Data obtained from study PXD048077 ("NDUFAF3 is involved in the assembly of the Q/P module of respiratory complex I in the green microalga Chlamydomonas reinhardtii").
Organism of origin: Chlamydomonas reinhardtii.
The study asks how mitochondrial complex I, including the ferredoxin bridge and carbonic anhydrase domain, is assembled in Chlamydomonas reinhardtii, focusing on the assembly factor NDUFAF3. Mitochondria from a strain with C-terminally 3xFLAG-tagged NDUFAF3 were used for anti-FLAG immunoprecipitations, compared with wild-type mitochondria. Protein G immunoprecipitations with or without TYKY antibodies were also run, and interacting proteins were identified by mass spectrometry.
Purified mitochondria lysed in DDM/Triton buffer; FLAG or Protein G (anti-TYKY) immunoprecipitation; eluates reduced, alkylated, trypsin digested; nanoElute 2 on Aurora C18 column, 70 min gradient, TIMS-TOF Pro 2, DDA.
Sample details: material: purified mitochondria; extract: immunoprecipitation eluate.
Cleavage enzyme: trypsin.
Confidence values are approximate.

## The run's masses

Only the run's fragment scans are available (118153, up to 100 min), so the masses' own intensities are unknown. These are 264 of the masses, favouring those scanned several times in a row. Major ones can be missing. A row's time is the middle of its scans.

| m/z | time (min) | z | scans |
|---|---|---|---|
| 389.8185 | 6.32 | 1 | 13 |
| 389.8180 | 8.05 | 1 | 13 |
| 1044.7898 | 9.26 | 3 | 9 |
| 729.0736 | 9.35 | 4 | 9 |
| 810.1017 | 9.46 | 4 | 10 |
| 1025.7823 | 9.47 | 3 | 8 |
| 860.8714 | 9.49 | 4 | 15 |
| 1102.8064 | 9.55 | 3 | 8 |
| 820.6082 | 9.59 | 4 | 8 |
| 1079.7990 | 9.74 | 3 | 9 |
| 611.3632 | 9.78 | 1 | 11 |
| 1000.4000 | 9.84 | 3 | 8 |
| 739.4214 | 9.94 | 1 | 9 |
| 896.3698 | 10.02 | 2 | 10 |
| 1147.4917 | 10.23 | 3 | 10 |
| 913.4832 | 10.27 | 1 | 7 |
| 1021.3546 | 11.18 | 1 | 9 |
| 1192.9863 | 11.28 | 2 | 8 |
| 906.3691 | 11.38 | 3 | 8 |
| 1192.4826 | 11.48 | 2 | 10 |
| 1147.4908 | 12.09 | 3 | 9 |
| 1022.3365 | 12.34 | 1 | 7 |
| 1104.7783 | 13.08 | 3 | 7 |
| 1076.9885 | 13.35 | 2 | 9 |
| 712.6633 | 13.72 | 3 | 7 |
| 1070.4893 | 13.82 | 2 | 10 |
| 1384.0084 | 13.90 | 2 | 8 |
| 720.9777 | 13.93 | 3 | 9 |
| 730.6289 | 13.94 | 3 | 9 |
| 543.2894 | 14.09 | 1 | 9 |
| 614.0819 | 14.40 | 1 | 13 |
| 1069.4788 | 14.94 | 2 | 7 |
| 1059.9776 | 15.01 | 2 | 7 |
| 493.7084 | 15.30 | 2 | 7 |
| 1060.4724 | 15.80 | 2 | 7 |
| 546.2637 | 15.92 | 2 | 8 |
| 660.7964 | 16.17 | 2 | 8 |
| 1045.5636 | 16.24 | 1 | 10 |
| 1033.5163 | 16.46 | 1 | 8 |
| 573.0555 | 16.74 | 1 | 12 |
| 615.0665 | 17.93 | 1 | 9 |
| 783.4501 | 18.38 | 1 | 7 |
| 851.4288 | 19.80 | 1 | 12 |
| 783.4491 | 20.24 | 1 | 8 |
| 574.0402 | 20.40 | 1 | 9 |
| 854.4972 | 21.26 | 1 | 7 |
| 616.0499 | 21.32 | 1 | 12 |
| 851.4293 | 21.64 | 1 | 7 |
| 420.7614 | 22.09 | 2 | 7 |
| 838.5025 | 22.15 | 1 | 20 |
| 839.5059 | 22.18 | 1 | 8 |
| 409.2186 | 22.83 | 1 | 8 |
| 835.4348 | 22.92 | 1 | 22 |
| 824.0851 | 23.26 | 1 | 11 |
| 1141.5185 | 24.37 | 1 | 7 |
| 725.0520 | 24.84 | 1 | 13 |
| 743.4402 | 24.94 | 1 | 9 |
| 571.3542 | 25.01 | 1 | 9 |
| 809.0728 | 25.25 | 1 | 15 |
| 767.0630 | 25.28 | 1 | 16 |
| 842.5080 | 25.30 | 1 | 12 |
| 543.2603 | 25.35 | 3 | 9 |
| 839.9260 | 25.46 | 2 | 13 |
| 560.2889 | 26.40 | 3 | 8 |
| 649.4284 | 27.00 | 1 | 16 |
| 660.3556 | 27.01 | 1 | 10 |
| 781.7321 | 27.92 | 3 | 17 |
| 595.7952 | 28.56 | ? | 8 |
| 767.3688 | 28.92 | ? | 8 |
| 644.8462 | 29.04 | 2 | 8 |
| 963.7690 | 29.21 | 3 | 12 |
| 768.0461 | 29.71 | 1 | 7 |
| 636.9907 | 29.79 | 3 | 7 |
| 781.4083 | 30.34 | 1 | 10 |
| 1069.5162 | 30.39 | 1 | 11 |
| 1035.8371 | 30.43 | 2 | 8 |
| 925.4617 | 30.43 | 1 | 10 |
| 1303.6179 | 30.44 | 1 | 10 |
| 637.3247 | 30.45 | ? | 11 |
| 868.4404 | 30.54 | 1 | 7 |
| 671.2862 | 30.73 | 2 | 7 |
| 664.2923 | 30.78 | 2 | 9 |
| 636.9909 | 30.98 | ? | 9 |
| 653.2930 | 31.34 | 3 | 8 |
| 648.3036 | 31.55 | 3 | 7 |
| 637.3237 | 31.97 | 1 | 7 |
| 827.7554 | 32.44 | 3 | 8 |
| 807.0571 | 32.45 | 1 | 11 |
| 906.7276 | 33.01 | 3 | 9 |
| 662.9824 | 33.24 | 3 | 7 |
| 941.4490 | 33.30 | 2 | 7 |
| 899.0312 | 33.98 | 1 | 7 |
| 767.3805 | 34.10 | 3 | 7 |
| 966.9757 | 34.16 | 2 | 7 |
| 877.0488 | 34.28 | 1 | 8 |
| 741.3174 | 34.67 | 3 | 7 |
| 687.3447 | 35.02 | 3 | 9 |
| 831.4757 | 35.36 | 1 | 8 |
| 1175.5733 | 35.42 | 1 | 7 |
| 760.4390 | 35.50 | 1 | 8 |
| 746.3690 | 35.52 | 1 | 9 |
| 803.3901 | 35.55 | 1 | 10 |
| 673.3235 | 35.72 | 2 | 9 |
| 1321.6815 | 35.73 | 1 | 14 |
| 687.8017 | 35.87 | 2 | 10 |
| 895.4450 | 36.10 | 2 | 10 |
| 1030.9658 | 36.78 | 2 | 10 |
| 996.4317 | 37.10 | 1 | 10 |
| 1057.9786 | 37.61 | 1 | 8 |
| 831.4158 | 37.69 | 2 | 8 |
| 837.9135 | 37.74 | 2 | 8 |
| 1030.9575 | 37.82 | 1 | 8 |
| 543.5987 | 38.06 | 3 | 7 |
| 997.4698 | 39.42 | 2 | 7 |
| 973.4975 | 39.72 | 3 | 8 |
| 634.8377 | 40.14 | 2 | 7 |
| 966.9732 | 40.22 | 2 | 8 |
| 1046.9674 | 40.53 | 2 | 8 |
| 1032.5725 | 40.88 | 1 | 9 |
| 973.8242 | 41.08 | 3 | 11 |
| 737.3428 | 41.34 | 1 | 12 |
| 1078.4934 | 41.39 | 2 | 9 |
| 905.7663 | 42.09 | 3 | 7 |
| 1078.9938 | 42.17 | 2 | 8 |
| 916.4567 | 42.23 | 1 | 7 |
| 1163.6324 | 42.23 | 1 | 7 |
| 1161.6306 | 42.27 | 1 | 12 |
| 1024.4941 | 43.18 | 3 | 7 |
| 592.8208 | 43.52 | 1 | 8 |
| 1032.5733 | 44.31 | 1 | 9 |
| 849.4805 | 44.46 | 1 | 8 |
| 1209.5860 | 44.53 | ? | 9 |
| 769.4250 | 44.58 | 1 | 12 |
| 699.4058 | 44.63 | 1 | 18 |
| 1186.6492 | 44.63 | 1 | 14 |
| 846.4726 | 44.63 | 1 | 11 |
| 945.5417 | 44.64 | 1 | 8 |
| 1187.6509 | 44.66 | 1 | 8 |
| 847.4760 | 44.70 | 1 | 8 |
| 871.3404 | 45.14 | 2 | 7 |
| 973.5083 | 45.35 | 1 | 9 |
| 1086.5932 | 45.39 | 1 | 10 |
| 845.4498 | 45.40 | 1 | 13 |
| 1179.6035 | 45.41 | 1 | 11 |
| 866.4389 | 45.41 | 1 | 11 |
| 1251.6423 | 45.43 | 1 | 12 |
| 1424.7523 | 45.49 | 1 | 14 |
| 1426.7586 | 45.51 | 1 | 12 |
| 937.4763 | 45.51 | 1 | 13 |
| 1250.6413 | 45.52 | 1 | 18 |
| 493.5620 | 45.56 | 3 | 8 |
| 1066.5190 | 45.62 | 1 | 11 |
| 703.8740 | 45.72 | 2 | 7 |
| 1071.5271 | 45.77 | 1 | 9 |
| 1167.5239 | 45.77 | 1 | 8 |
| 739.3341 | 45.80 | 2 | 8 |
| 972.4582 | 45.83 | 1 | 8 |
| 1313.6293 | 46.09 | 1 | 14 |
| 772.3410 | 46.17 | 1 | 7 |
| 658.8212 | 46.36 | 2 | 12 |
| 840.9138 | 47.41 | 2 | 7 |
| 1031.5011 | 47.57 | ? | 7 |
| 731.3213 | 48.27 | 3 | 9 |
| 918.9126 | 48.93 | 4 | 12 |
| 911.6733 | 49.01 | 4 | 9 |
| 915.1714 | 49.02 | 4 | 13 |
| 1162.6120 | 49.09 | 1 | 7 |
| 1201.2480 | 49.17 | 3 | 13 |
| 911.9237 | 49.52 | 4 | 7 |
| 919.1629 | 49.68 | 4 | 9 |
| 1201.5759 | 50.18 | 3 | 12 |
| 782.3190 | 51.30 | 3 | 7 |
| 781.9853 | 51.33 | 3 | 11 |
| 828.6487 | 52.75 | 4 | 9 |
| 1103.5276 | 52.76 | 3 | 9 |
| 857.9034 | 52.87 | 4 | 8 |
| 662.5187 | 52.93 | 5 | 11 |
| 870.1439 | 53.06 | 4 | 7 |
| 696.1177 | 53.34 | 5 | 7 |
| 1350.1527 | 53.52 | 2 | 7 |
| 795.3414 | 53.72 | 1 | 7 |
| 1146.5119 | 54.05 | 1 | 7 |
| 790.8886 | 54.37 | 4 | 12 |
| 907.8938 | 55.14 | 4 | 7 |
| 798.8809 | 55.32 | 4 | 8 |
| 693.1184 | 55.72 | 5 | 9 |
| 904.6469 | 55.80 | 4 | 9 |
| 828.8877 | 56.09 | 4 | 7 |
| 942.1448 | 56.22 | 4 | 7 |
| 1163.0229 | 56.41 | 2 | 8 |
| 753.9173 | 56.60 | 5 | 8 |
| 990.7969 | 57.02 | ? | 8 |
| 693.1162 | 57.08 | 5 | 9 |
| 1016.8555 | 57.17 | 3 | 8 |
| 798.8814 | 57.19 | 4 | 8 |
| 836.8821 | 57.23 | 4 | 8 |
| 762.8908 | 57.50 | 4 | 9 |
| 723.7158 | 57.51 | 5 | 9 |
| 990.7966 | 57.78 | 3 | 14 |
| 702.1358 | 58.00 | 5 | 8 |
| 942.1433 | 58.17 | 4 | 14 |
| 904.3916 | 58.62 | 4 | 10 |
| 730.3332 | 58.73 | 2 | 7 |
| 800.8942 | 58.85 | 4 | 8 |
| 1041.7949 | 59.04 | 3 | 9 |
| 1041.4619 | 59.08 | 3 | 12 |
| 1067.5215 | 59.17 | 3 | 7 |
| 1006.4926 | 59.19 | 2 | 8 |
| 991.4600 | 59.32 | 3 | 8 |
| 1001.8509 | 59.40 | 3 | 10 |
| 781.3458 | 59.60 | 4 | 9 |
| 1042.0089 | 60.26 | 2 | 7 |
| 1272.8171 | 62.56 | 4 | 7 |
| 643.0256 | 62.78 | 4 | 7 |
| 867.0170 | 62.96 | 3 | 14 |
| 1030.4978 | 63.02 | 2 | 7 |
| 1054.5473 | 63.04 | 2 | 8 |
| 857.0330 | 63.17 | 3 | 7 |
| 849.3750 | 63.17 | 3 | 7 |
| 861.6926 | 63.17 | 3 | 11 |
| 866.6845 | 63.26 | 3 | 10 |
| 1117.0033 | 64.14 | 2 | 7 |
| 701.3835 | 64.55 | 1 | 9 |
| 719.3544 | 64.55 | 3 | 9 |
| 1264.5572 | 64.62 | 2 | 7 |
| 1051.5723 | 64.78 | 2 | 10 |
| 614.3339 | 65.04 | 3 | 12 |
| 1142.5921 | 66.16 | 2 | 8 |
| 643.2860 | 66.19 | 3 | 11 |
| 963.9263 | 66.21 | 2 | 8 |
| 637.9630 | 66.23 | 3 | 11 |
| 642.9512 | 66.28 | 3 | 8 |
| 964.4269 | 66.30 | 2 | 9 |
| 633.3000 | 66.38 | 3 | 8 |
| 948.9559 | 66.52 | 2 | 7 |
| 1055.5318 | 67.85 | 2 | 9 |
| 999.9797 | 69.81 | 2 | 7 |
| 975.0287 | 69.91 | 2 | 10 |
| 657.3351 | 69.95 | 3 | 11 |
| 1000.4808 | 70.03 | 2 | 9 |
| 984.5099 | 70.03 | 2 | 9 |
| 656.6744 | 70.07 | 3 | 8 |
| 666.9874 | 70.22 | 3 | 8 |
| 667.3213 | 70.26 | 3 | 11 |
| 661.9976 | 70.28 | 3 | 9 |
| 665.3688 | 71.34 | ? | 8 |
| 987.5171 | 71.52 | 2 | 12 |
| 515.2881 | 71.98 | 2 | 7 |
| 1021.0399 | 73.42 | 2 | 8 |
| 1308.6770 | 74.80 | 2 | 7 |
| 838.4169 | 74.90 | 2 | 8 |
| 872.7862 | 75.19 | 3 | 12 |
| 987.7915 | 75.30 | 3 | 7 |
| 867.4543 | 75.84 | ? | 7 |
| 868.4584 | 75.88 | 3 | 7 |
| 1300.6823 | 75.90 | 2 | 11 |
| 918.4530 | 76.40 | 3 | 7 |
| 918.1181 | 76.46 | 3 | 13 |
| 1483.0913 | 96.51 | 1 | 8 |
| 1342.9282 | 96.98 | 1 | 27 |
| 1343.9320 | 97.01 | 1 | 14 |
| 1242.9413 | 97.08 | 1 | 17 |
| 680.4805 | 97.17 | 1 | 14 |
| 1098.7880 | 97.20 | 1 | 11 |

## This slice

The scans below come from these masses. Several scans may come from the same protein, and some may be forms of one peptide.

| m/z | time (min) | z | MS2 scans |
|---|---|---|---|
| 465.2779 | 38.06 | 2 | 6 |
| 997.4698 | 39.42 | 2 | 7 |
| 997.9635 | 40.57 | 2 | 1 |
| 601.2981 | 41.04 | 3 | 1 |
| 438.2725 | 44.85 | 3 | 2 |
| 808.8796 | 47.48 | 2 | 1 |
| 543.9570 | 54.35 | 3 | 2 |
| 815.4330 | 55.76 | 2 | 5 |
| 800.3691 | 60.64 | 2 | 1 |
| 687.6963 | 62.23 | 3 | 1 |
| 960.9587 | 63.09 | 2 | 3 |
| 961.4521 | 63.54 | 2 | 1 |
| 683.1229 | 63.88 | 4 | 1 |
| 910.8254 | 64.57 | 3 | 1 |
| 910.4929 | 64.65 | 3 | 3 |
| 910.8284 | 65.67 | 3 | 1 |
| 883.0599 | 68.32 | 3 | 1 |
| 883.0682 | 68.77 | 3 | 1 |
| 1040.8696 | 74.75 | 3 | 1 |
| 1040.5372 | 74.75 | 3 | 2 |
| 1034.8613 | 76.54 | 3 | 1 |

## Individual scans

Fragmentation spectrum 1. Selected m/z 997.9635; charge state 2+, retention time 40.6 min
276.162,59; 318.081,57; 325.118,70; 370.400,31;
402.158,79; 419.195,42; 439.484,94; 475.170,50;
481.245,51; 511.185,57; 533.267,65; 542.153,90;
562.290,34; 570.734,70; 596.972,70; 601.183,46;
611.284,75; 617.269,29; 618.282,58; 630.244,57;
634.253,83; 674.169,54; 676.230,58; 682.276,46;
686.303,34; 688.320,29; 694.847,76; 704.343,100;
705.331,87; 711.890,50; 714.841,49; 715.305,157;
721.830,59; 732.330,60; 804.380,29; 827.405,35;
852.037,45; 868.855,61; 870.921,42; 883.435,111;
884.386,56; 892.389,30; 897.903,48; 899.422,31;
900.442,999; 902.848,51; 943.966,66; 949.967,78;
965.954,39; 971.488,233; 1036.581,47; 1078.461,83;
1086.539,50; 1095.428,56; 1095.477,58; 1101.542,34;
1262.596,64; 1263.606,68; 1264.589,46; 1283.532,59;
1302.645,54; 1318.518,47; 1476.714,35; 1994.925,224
Marked peaks: 419.195 = y3 +DER; 900.442 = y8; 971.488 = y9 +A; 1262.596 = y11 +YQ; 1476.714 = y13 +N(deam)V; 634.253 = b7; 1095.477 = b11; 402.158 = y3-NH3; 688.320 = y6-H2O; 883.435 = y8-NH3; 715.305 = b8-H2O; 1078.461 = b11-NH3; 1994.925 = precursor; 1263.606 = y11 isotope
Peptide: GFDAGAN(deam)VYQAPPSSLDER
ID confidence: favoured, 80%
Could also be: GFDAGANVYQ(deam)APPSSLDER (outside chance, 5%)

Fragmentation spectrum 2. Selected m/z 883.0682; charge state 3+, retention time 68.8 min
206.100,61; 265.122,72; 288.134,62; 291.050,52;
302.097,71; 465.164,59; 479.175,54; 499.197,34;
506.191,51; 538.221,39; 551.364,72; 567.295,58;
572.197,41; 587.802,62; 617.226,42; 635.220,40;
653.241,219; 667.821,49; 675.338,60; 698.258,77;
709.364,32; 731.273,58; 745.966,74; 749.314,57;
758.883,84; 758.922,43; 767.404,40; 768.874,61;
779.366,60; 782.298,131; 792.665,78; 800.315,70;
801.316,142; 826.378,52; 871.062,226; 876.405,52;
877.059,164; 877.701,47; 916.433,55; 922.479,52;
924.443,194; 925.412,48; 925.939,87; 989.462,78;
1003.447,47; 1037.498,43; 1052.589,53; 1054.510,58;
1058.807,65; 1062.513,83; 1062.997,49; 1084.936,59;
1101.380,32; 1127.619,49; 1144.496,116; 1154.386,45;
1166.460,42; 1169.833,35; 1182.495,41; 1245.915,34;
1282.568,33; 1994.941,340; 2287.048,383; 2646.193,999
Marked peaks: 567.295 = y4; 922.479 = y7 +NQI; 1037.498 = y8 +D; 768.874 = y12^2; 826.378 = y13^2 +N(deam); 924.443 = y15^2 +PV; 1994.941 = y16 +F; 1062.513 = y17^2 +E; 2287.048 = y18 +Y; 653.241 = b6; 800.315 = b7 +F; 989.462 = y16-NH3^2; 506.191 = b5-H2O; 635.220 = b6-H2O; 782.298 = b7-H2O; 877.059 = precursor-H2O^3
Peptide: DGSTYEFPVN(deam)HTFNDNQISWFK
ID confidence: favoured, 70%
Could also be: DGSTYEFPVNHTFN(deam)DNQISWFK (outside chance, 15%)

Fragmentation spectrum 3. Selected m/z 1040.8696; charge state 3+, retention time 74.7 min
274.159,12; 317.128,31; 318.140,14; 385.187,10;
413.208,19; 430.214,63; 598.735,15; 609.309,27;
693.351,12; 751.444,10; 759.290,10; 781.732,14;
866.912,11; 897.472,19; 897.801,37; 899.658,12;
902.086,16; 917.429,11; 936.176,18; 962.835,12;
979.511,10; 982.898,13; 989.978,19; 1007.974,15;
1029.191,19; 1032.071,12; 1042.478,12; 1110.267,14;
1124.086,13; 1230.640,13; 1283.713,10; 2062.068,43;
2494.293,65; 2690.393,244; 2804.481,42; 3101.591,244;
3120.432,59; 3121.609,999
Marked peaks: 2494.293 = y23; 2690.393 = y25 +PV; 317.128 = b3 +QGM; 430.214 = b4 +L; 609.309 = b6-NH3
Peptide: QGMLPVTFANPADYDKIDPTDTISIVGLK selected as M+1
ID confidence: outside chance, 35%

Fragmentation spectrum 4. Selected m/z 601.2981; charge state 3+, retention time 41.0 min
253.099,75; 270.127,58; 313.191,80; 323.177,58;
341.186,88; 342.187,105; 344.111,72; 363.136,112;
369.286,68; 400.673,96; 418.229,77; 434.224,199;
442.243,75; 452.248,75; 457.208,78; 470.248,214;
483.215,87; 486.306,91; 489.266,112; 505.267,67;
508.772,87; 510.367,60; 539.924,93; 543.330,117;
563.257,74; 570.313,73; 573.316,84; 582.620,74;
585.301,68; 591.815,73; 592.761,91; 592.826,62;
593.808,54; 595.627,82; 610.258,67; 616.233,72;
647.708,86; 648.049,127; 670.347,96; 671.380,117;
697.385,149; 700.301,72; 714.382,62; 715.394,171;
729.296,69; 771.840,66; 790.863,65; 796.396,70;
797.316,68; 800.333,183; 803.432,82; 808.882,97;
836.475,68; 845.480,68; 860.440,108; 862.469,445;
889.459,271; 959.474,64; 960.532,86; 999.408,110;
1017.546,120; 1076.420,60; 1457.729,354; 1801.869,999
Marked peaks: 543.330 = y4; 671.380 = y6 +AG; 889.459 = y8 +SM; 570.313 = y10^2 +HI; 808.882 = y14^2; 800.333 = b7; 400.673 = b7^2; 457.208 = b8^2 +I; 771.840 = b14^2; 592.761 = b11-H2O^2; 595.627 = precursor-NH3^3; 1801.869 = precursor
Peptide: GKC(cam)TTDHISMAGPWLK
ID confidence: probable, 90%

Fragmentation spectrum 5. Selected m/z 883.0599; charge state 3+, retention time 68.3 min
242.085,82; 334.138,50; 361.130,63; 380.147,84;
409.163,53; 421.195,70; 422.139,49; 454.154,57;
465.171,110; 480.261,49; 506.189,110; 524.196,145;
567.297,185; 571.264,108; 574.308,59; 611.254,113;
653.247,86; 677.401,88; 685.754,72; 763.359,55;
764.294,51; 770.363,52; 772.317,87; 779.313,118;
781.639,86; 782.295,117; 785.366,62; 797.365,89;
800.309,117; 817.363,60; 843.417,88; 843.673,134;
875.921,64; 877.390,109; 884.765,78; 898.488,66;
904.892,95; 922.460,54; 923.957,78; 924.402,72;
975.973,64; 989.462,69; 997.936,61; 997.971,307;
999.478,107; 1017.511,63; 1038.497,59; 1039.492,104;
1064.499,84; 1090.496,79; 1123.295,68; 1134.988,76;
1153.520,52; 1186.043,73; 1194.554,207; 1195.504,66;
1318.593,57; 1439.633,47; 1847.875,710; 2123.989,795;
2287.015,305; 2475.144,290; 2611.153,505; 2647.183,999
Marked peaks: 480.261 = y3 +WFK; 567.297 = y4 +S; 1038.497 = y8; 875.921 = y14^2; 1847.875 = y15 +P; 997.971 = y16^2 +F; 2123.989 = y17 +E; 2287.015 = y18 +Y; 1194.554 = y19^2 +T; 2475.144 = y20 +S; 361.130 = b4; 524.196 = b5 +Y; 653.247 = b6 +E; 800.309 = b7 +F; 817.363 = y13-H2O^2; 989.462 = y16-NH3^2; 1186.043 = y19-NH3^2; 506.189 = b5-H2O; 782.295 = b7-H2O; 772.317 = a7; 877.390 = precursor-NH3^3; 2647.183 = precursor
Peptide: DGSTYEFPVNHTFNDN(deam)QISWFK
ID confidence: uncertain, 55%
Could also be: DGSTYEFPVNHTFNDNQ(deam)ISWFK (outside chance, 20%)

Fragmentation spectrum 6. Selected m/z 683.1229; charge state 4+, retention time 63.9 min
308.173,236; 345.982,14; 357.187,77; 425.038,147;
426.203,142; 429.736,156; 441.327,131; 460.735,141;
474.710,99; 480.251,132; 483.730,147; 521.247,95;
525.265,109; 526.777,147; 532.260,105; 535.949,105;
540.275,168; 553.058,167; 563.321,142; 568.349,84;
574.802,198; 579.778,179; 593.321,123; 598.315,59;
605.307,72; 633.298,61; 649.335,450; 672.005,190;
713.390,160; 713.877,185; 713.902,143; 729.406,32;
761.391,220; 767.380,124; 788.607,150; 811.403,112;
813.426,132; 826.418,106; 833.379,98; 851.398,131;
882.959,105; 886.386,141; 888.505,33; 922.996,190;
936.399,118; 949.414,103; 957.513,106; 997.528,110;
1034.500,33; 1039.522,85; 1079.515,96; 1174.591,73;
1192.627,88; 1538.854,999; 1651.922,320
Marked peaks: 957.513 = y9; 713.390 = y14^2; 1538.854 = y15 +I; 1651.922 = y16 +L; 308.173 = b3 +GHL; 851.398 = b8; 426.203 = b8^2; 633.298 = b6-NH3; 833.379 = b8-H2O; 474.710 = b9-NH3^2; 1174.591 = b11-NH3
Peptide: GHLDNISNNLLIGAINIEN(deam)GKPNAVK
ID confidence: outside chance, 35%
Could also be: GHLDNISNNLLIGAINIENGKPN(deam)AVK (outside chance, 5%)

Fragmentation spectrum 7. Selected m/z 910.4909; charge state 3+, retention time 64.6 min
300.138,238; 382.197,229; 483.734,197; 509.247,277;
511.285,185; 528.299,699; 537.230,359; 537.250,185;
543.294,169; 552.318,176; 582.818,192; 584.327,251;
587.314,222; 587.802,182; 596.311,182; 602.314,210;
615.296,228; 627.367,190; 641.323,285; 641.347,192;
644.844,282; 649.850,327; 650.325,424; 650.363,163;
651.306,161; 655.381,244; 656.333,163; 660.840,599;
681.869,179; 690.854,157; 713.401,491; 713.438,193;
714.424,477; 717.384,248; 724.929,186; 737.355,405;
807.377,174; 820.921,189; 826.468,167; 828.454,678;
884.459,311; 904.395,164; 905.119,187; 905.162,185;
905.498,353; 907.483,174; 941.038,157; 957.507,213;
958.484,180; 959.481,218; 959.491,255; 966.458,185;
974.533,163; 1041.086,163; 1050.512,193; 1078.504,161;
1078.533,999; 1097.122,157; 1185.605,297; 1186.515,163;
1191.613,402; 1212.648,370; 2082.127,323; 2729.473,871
Marked peaks: 713.438 = y7; 828.454 = y8 +N(deam); 957.507 = y9 +E; 713.401 = y14^2; 826.468 = y16^2 +LI; 1097.122 = y21^2; 537.250 = b5; 650.325 = b6 +I; 737.355 = b7 +S; 1078.533 = b10 +NNL; 1191.613 = b11 +L; 596.311 = b11^2; 511.285 = y5-NH3; 587.314 = b11-H2O^2; 587.802 = b11-NH3^2; 509.247 = a5; 2729.473 = precursor
Peptide: GHLDNISNNLLIGAINIEN(deam)GKPNAVK
ID confidence: favoured, 80%
Could also be: GHLDNISNNLLIGAINIENGKPN(deam)AVK (outside chance, 10%)

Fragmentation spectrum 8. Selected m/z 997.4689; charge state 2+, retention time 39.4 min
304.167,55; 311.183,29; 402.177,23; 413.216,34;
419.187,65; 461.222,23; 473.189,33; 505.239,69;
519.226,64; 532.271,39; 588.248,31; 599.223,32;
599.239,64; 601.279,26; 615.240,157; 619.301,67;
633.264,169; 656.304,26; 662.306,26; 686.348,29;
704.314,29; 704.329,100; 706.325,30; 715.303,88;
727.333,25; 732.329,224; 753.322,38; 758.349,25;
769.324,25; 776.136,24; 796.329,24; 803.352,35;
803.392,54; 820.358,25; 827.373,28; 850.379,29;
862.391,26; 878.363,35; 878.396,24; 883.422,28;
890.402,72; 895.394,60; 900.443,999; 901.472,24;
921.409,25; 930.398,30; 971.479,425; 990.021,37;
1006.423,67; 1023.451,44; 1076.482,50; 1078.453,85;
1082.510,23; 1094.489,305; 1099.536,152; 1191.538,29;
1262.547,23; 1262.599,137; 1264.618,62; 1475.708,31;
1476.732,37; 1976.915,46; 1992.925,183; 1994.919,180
Marked peaks: 419.187 = y3 +DER; 532.271 = y4 +L; 619.301 = y5 +S; 803.392 = y7 +PS; 900.443 = y8 +P; 971.479 = y9 +A; 1099.536 = y10 +Q; 1262.599 = y11 +Y; 1475.708 = y13 +NV; 633.264 = b7; 732.329 = b8 +V; 895.394 = b9 +Y; 1023.451 = b10 +Q; 1094.489 = b11 +A; 1191.538 = b12 +P; 883.422 = y8-NH3; 1082.510 = y10-NH3; 715.303 = b8-NH3; 878.363 = b9-NH3; 1006.423 = b10-NH3; 1076.482 = b11-H2O; 505.239 = internal-NVYQ
Peptide: GFDAGANVYQAPPSSLDER
ID confidence: secure, 99%

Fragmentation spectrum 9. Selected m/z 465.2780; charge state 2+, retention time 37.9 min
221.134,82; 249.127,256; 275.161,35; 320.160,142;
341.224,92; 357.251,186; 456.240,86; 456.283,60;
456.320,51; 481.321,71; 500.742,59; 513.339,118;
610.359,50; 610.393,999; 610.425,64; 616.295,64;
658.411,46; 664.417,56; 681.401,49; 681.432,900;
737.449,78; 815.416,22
Marked peaks: 357.251 = y3 +PLK; 456.320 = y4 +V; 513.339 = y5 +G; 610.393 = y6 +P; 681.432 = y7 +A; 341.224 = y7^2; 249.127 = b2 +TF; 320.160 = b3 +A
Peptide: TFAPGVPLK
ID confidence: secure, 99%

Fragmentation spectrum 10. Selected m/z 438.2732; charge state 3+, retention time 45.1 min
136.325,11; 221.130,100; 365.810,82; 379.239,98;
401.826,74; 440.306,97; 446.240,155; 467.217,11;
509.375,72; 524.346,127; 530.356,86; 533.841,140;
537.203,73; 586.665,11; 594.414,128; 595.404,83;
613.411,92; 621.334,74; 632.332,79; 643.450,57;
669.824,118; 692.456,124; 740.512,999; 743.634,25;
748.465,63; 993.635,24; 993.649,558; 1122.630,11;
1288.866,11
Marked peaks: 530.356 = y5; 643.450 = y6 +L; 740.512 = y7 +P; 993.649 = y10 +PGV; 221.130 = a2
Peptide: TFAPGVPLKVVGK
ID confidence: probable, 90%

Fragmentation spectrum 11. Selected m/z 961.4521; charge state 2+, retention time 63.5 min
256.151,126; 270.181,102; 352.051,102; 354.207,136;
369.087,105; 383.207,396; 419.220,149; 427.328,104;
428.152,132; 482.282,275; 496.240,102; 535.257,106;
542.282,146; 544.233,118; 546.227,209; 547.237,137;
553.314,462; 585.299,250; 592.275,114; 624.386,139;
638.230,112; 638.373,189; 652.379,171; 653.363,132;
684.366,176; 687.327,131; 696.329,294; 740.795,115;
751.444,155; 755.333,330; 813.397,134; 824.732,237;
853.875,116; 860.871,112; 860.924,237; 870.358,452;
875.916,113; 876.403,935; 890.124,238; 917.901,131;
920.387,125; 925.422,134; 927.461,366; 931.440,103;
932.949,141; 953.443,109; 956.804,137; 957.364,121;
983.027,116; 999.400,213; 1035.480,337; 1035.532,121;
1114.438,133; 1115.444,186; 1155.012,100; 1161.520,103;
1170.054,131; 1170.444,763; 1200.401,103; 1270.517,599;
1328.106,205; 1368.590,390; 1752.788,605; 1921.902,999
Marked peaks: 535.257 = y5; 592.275 = y6 +G; 755.333 = y7 +Y; 870.358 = y8 +N(deam); 999.400 = y9 +E; 1114.438 = y10 +D; 1270.517 = y12 +VG; 876.403 = y16^2; 932.949 = y17^2 +L; 553.314 = b5; 652.379 = b6 +V; 751.444 = b7 +V; 624.386 = a6; 1921.902 = precursor; 383.207 = internal-PWV
Peptide: GLPWVVVGDEN(deam)YGEGSSR
ID confidence: secure, 99%

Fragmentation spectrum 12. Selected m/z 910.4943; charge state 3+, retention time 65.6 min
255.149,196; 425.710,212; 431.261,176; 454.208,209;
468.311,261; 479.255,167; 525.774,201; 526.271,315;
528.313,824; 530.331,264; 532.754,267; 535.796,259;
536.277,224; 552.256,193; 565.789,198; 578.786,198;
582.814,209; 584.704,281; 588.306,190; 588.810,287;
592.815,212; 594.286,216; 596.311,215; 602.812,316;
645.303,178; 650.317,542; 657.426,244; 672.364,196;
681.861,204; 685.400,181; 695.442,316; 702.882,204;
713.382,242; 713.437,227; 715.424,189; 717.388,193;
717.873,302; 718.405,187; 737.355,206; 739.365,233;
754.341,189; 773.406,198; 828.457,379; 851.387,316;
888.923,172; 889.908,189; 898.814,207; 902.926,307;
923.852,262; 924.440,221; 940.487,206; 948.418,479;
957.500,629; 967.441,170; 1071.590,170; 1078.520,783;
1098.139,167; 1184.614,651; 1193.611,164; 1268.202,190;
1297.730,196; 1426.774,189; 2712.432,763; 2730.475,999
Marked peaks: 431.261 = y4; 528.313 = y5 +P; 713.437 = y7 +GK; 828.457 = y8 +N(deam); 957.500 = y9 +E; 479.255 = y9^2; 535.796 = y10^2 +I; 1184.614 = y11 +N; 592.815 = y11^2; 1297.730 = y12 +I; 713.382 = y14^2 +GA; 1268.202 = y24^2; 650.317 = b6; 737.355 = b7 +S; 851.387 = b8 +N; 1078.520 = b10 +NL; 596.311 = b11^2 +L; 940.487 = y9-NH3; 948.418 = b9-NH3; 672.364 = b13-H2O^2
Peptide: GHLDNISNNLLIGAINIEN(deam)GKPNAVK
ID confidence: secure, 98%

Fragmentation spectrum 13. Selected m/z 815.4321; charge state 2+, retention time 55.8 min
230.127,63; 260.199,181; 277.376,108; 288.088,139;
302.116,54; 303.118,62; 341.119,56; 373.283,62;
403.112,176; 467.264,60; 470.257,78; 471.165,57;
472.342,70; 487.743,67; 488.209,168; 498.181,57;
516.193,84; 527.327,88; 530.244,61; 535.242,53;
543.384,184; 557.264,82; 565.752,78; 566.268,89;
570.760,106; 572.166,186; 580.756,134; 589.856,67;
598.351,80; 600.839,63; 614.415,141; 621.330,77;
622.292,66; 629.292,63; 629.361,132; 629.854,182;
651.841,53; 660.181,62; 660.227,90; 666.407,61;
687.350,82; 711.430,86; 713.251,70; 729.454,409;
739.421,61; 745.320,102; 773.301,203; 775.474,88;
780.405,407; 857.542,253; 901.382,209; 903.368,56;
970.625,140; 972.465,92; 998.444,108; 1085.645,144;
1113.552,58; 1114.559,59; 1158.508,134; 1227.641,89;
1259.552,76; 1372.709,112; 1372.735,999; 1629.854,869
Marked peaks: 260.199 = y2 +IK; 373.283 = y3 +L; 472.342 = y4 +V; 543.384 = y5 +A; 614.415 = y6 +A; 729.454 = y7 +D; 857.542 = y8 +K; 970.625 = y9 +I; 1085.645 = y10 +D; 600.839 = y11^2 +D; 629.361 = y12^2 +G; 1372.735 = y13 +N(deam); 660.227 = b6; 773.301 = b7 +I; 1158.508 = b11; 629.292 = b12^2 +V; 711.430 = y7-H2O; 535.242 = b10-H2O^2; 570.760 = b11-H2O^2; 230.127 = a2; 1629.854 = precursor; 403.112 = internal-N(deam)GDD
Peptide: AWN(deam)GDDIKDAAVLIK
ID confidence: secure, 98%

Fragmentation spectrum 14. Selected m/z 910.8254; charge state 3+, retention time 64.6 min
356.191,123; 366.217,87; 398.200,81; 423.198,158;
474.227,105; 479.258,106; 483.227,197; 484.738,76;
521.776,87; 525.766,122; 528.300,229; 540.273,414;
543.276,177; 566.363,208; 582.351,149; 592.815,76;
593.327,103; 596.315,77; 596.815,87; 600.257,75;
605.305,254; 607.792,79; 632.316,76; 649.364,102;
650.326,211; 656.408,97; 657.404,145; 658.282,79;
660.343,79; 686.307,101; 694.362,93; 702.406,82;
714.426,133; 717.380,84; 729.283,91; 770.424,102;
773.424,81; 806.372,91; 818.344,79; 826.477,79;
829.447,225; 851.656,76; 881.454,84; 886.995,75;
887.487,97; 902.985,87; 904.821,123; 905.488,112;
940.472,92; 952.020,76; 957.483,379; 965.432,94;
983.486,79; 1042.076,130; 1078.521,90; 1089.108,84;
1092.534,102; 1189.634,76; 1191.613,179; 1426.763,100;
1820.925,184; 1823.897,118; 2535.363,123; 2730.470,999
Relative to scan 12, the neutral mass is about 0.99 Da heavier. The peaks in common include that scan's b6, b10 and b11^2. Moved by the same mass: that scan's y7 to 714.426, y8 to 829.447.
Marked peaks: 657.404 = y6; 714.426 = y7 +G; 829.447 = y8 +N(deam); 1426.763 = y14; 770.424 = y15^2 +I; 423.198 = b4; 650.326 = b6 +NI; 965.432 = b9 +SNN; 483.227 = b9^2; 1078.521 = b10 +L; 1191.613 = b11 +L; 596.315 = b11^2; 773.424 = b15^2; 886.995 = b17^2 +NI; 940.472 = y9-H2O; 1089.108 = y21-NH3^2; 632.316 = b6-H2O; 474.227 = b9-H2O^2; 904.821 = precursor-H2O^3; 356.191 = internal-GAIN; 596.815 = b11^2 isotope
Peptide: GHLDNISNNLLIGAINIEN(deam)GKPN(deam)AVK
ID confidence: favoured, 65%

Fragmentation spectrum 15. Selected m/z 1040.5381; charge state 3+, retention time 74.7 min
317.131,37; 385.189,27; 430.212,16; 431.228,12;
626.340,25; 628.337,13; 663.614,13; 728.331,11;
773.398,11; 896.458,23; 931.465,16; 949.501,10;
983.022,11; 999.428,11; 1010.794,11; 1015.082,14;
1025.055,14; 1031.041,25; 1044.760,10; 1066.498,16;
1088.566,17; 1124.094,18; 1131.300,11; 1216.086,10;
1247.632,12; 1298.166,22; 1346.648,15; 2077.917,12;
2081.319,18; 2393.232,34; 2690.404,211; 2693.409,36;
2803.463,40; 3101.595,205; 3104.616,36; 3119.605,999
Marked peaks: 1031.041 = y19^2; 2393.232 = y22 +FAN; 1247.632 = y23^2 +T; 2690.404 = y25 +PV; 2803.463 = y26 +L; 317.131 = b3 +QGM; 430.212 = b4 +L; 626.340 = b6 +PV; 931.465 = b17^2; 3119.605 = precursor
Peptide: QGMLPVTFANPADYDKIDPTDTISIVGLK
ID confidence: uncertain, 60%

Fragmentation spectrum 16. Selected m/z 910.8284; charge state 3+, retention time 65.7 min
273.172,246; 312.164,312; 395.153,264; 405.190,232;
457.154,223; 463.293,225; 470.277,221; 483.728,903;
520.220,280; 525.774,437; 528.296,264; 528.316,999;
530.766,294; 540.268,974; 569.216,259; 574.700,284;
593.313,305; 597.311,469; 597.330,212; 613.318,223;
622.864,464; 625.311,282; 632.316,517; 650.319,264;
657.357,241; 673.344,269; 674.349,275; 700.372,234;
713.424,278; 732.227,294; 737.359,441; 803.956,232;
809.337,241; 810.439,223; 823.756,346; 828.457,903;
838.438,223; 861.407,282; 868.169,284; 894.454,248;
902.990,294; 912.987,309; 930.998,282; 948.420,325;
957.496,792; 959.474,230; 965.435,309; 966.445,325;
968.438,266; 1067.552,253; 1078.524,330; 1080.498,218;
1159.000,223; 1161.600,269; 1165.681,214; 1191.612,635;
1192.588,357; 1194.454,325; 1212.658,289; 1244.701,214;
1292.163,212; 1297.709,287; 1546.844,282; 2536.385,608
Marked peaks: 528.316 = y5; 713.424 = y7 +GK; 828.457 = y8 +N(deam); 957.496 = y9 +E; 1297.709 = y12 +INI; 650.319 = b6; 737.359 = b7 +S; 965.435 = b9 +NN; 1078.524 = b10 +L; 1191.612 = b11 +L; 1292.163 = b25^2; 405.190 = b4-H2O; 520.220 = b5-NH3; 632.316 = b6-H2O; 948.420 = b9-NH3; 530.766 = b10-H2O^2; 966.445 = b9 isotope
Peptide: GHLDNISNNLLIGAINIEN(deam)GKPNAVK selected as M+1
ID confidence: probable, 90%

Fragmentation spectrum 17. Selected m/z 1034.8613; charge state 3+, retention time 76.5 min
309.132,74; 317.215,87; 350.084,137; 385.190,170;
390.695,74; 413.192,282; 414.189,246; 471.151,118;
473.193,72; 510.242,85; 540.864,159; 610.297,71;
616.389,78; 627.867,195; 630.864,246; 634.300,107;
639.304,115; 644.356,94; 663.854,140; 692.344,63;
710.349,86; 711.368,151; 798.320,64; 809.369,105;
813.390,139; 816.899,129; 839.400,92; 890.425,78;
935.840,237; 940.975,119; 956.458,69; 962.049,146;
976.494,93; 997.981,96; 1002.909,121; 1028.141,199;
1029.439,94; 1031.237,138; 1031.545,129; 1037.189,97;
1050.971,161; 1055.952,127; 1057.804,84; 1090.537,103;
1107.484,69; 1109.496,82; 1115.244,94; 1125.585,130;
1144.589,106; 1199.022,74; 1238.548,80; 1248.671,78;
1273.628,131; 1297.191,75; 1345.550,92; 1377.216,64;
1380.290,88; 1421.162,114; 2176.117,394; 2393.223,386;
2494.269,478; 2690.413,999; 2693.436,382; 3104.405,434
Marked peaks: 317.215 = y3 +GLK; 2393.223 = y22; 2494.269 = y23 +T; 1297.191 = y24^2 +V; 2690.413 = y25 +P; 413.192 = b4; 510.242 = b5 +P; 710.349 = b7 +VT; 692.344 = b7-H2O; 839.400 = b8-H2O; 385.190 = a4
Peptide: (pyro)-QGMLPVTFANPADYDKIDPTDTISIVGLK
ID confidence: uncertain, 60%

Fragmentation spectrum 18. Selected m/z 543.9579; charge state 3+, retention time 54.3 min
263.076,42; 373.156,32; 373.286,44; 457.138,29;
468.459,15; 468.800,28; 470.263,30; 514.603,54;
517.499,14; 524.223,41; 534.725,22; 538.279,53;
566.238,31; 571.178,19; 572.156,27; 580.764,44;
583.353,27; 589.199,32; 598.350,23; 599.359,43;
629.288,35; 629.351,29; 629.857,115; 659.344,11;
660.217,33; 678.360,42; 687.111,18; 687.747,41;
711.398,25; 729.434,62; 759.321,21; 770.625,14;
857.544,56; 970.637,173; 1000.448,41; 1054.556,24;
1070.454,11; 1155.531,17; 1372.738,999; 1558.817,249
Same neutral mass as scan 13, at another charge. Recurring here: that scan's b6, b12^2, y3, y8, y9, y12^2 and y13.
Marked peaks: 373.286 = y3 +LIK; 857.544 = y8; 970.637 = y9 +I; 629.351 = y12^2 +GDD; 1372.738 = y13 +N(deam); 1558.817 = y14 +W; 373.156 = b3 +AWN(deam); 660.217 = b6 +GDD; 629.288 = b12^2; 678.360 = y13-NH3^2; 1070.454 = b10-NH3; 538.279 = precursor-NH3^3
Peptide: AWN(deam)GDDIKDAAVLIK
ID confidence: uncertain, 50%

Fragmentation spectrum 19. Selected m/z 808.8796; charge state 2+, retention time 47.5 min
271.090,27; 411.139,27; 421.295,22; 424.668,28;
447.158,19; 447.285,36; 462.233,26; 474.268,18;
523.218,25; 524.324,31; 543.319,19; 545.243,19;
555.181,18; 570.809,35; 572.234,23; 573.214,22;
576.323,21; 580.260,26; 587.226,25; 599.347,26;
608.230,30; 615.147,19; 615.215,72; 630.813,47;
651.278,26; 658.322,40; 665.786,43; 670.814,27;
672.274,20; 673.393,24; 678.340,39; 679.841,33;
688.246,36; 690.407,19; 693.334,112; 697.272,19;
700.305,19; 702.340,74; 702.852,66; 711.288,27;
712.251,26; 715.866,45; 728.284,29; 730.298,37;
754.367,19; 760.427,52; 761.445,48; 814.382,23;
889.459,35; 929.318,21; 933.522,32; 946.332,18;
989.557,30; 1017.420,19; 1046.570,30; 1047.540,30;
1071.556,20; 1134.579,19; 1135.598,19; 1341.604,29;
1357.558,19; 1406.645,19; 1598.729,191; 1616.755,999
Against scan 4, this peptide measures about 185.13 Da lighter. The peaks in common include that scan's y4 and y8. Shifted by that mass: that scan's b7 to 615.215 (b5 here).
Marked peaks: 543.319 = y4; 889.459 = y8; 678.340 = y12^2; 615.215 = b5; 1017.420 = b9; 1357.558 = b12 +GPW; 1616.755 = precursor
Peptide: C(cam)TTDHISMAGPWLK
ID confidence: probable, 90%

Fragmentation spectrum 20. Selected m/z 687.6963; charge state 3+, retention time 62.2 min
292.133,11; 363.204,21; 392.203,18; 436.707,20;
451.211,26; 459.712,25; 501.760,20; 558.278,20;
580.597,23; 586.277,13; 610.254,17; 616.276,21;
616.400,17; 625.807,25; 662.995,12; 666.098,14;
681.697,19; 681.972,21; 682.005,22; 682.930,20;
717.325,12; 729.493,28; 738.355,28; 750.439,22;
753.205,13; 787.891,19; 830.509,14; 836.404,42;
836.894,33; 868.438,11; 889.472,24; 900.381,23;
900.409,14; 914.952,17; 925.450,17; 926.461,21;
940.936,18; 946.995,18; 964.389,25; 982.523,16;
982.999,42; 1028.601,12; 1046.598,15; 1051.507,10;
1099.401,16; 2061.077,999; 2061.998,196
Marked peaks: 616.400 = y6; 729.493 = y7 +I; 1046.598 = y10 +TDT; 750.439 = y14^2; 889.472 = y16^2 +YD; 946.995 = y17^2 +D; 982.523 = y18^2 +A; 459.712 = b8^2; 616.276 = b11^2 +PTD; 1028.601 = y10-H2O; 900.409 = b8-H2O; 681.697 = precursor-H2O^3; 2061.077 = precursor
Peptide: PADYDKIDPTDTISIVGLK
ID confidence: probable, 90%

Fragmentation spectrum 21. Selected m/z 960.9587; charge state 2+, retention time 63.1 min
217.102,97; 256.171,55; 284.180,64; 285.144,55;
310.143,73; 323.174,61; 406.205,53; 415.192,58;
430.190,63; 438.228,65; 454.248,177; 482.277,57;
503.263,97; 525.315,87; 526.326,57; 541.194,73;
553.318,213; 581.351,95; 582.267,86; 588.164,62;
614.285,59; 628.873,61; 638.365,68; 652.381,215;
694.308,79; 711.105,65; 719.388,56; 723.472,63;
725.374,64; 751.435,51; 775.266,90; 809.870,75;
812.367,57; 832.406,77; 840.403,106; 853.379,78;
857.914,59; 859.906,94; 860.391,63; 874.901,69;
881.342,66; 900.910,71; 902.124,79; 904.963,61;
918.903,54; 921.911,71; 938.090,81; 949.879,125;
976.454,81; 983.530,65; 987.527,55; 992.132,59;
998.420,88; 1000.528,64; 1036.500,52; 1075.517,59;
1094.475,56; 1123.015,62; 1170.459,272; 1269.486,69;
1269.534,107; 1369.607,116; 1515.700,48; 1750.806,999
Against scan 11, this peptide measures about 0.99 Da lighter. Recurring here: scan 11's b5 and b6. Shifted by that mass: scan 11's y9 to 998.420, y12 to 1269.534.
Marked peaks: 406.205 = y4; 998.420 = y9; 1170.459 = y11 +GD; 1269.534 = y12 +V; 1750.806 = y16; 454.248 = b4; 553.318 = b5 +V; 652.381 = b6 +V; 1515.700 = b14; 525.315 = a5; 482.277 = internal-PWVV; 638.365 = internal-PWVVVG
Peptide: GLPWVVVGDENYGEGSSR
ID confidence: probable, 90%

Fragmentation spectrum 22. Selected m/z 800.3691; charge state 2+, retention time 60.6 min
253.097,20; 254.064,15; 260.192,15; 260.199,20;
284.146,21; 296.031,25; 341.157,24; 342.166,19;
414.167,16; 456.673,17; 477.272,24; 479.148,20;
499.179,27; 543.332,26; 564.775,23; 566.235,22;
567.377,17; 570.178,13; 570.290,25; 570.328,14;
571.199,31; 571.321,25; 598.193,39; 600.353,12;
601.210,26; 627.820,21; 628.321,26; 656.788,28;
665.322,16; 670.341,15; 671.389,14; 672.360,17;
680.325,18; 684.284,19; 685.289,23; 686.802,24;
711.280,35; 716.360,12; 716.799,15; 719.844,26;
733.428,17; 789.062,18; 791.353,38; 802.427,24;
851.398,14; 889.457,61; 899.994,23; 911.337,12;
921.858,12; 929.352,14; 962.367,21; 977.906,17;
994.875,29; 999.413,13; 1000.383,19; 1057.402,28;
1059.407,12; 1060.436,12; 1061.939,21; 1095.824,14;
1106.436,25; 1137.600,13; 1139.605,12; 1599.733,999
Compared with scan 19, the neutral mass is about 17.02 Da lighter. Recurring here: scan 19's y4 and y8. Shifted by that mass: that scan's b5 to 598.193, b9 to 1000.383.
Marked peaks: 260.199 = y2 +LK; 543.332 = y4 +PW; 600.353 = y5 +G; 671.389 = y6 +A; 802.427 = y7 +M; 889.457 = y8 +S; 1139.605 = y10 +HI; 627.820 = y11^2 +D; 598.193 = b5; 711.280 = b6 +I; 929.352 = b8 +SM; 1000.383 = b9 +A; 1057.402 = b10 +G; 911.337 = b8-H2O; 791.353 = precursor-H2O^2; 1599.733 = precursor; 628.321 = y11^2 isotope
Peptide: C(pyrocam)TTDHISMAGPWLK
ID confidence: favoured, 70%

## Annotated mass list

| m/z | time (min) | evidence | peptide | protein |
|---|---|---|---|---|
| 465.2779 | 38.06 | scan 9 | TFAPGVPLK | Aconitate hydratase, mitochondrial (A0A2K3E7I5) |
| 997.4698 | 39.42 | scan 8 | GFDAGANVYQAPPSSLDER | Aconitate hydratase, mitochondrial (A0A2K3E7I5) |
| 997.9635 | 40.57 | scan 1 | GFDAGAN(deam)VYQAPPSSLDER (site uncertain) | Aconitate hydratase, mitochondrial (A0A2K3E7I5) |
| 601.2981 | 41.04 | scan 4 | GKC(cam)TTDHISMAGPWLK | Aconitate hydratase, mitochondrial (A0A2K3E7I5) |
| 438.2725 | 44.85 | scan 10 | TFAPGVPLKVVGK | Aconitate hydratase, mitochondrial (A0A2K3E7I5) |
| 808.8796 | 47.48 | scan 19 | C(cam)TTDHISMAGPWLK | Aconitate hydratase, mitochondrial (A0A2K3E7I5) |
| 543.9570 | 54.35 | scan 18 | AWN(deam)GDDIKDAAVLIK (uncertain) | Aconitate hydratase, mitochondrial (A0A2K3E7I5), if the peptide is right |
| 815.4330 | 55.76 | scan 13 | AWN(deam)GDDIKDAAVLIK | Aconitate hydratase, mitochondrial (A0A2K3E7I5) |
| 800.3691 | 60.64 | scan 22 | C(pyrocam)TTDHISMAGPWLK (uncertain) | Aconitate hydratase, mitochondrial (A0A2K3E7I5), if the peptide is right |
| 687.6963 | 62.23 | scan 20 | PADYDKIDPTDTISIVGLK | Aconitate hydratase, mitochondrial (A0A2K3E7I5) |
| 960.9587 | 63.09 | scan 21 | GLPWVVVGDENYGEGSSR | Aconitate hydratase, mitochondrial (A0A2K3E7I5) |
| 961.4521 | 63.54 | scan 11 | GLPWVVVGDEN(deam)YGEGSSR | Aconitate hydratase, mitochondrial (A0A2K3E7I5) |
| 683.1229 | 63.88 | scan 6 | GHLDNISNNLLIGAINIEN(deam)GKPNAVK (only a guess) | Aconitate hydratase, mitochondrial (A0A2K3E7I5), if the peptide is right |
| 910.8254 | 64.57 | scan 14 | GHLDNISNNLLIGAINIEN(deam)GKPN(deam)AVK (uncertain) | Aconitate hydratase, mitochondrial (A0A2K3E7I5), if the peptide is right |
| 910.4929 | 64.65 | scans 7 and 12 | GHLDNISNNLLIGAINIEN(deam)GKPNAVK | Aconitate hydratase, mitochondrial (A0A2K3E7I5) |
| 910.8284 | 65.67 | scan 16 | GHLDNISNNLLIGAINIEN(deam)GKPNAVK selected as M+1 | Aconitate hydratase, mitochondrial (A0A2K3E7I5) |
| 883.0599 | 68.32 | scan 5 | DGSTYEFPVNHTFNDN(deam)QISWFK (uncertain) | Aconitate hydratase, mitochondrial (A0A2K3E7I5), if the peptide is right |
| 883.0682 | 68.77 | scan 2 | DGSTYEFPVN(deam)HTFNDNQISWFK (site uncertain) | Aconitate hydratase, mitochondrial (A0A2K3E7I5) |
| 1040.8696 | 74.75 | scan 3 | QGMLPVTFANPADYDKIDPTDTISIVGLK selected as M+1 (only a guess) | Aconitate hydratase, mitochondrial (A0A2K3E7I5), if the peptide is right |
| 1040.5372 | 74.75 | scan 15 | QGMLPVTFANPADYDKIDPTDTISIVGLK (uncertain) | Aconitate hydratase, mitochondrial (A0A2K3E7I5), if the peptide is right |
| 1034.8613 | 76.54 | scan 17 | (pyro)-QGMLPVTFANPADYDKIDPTDTISIVGLK (uncertain) | Aconitate hydratase, mitochondrial (A0A2K3E7I5), if the peptide is right |

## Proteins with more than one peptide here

- Scans 1, 2, 4, 7, 8, 9, 10, 11, 12, 13, 16, 19, 20 and 21: 10 peptides of Aconitate hydratase, mitochondrial (CHLRE_01g042750v5, A0A2K3E7I5). These scans cover residues 577-595, 617-631, 634-649, 652-677, 698-715, 756-787 and 790-811 of its 828 residues. Scans 3, 5, 6, 14, 15, 17, 18 and 22 may belong here too.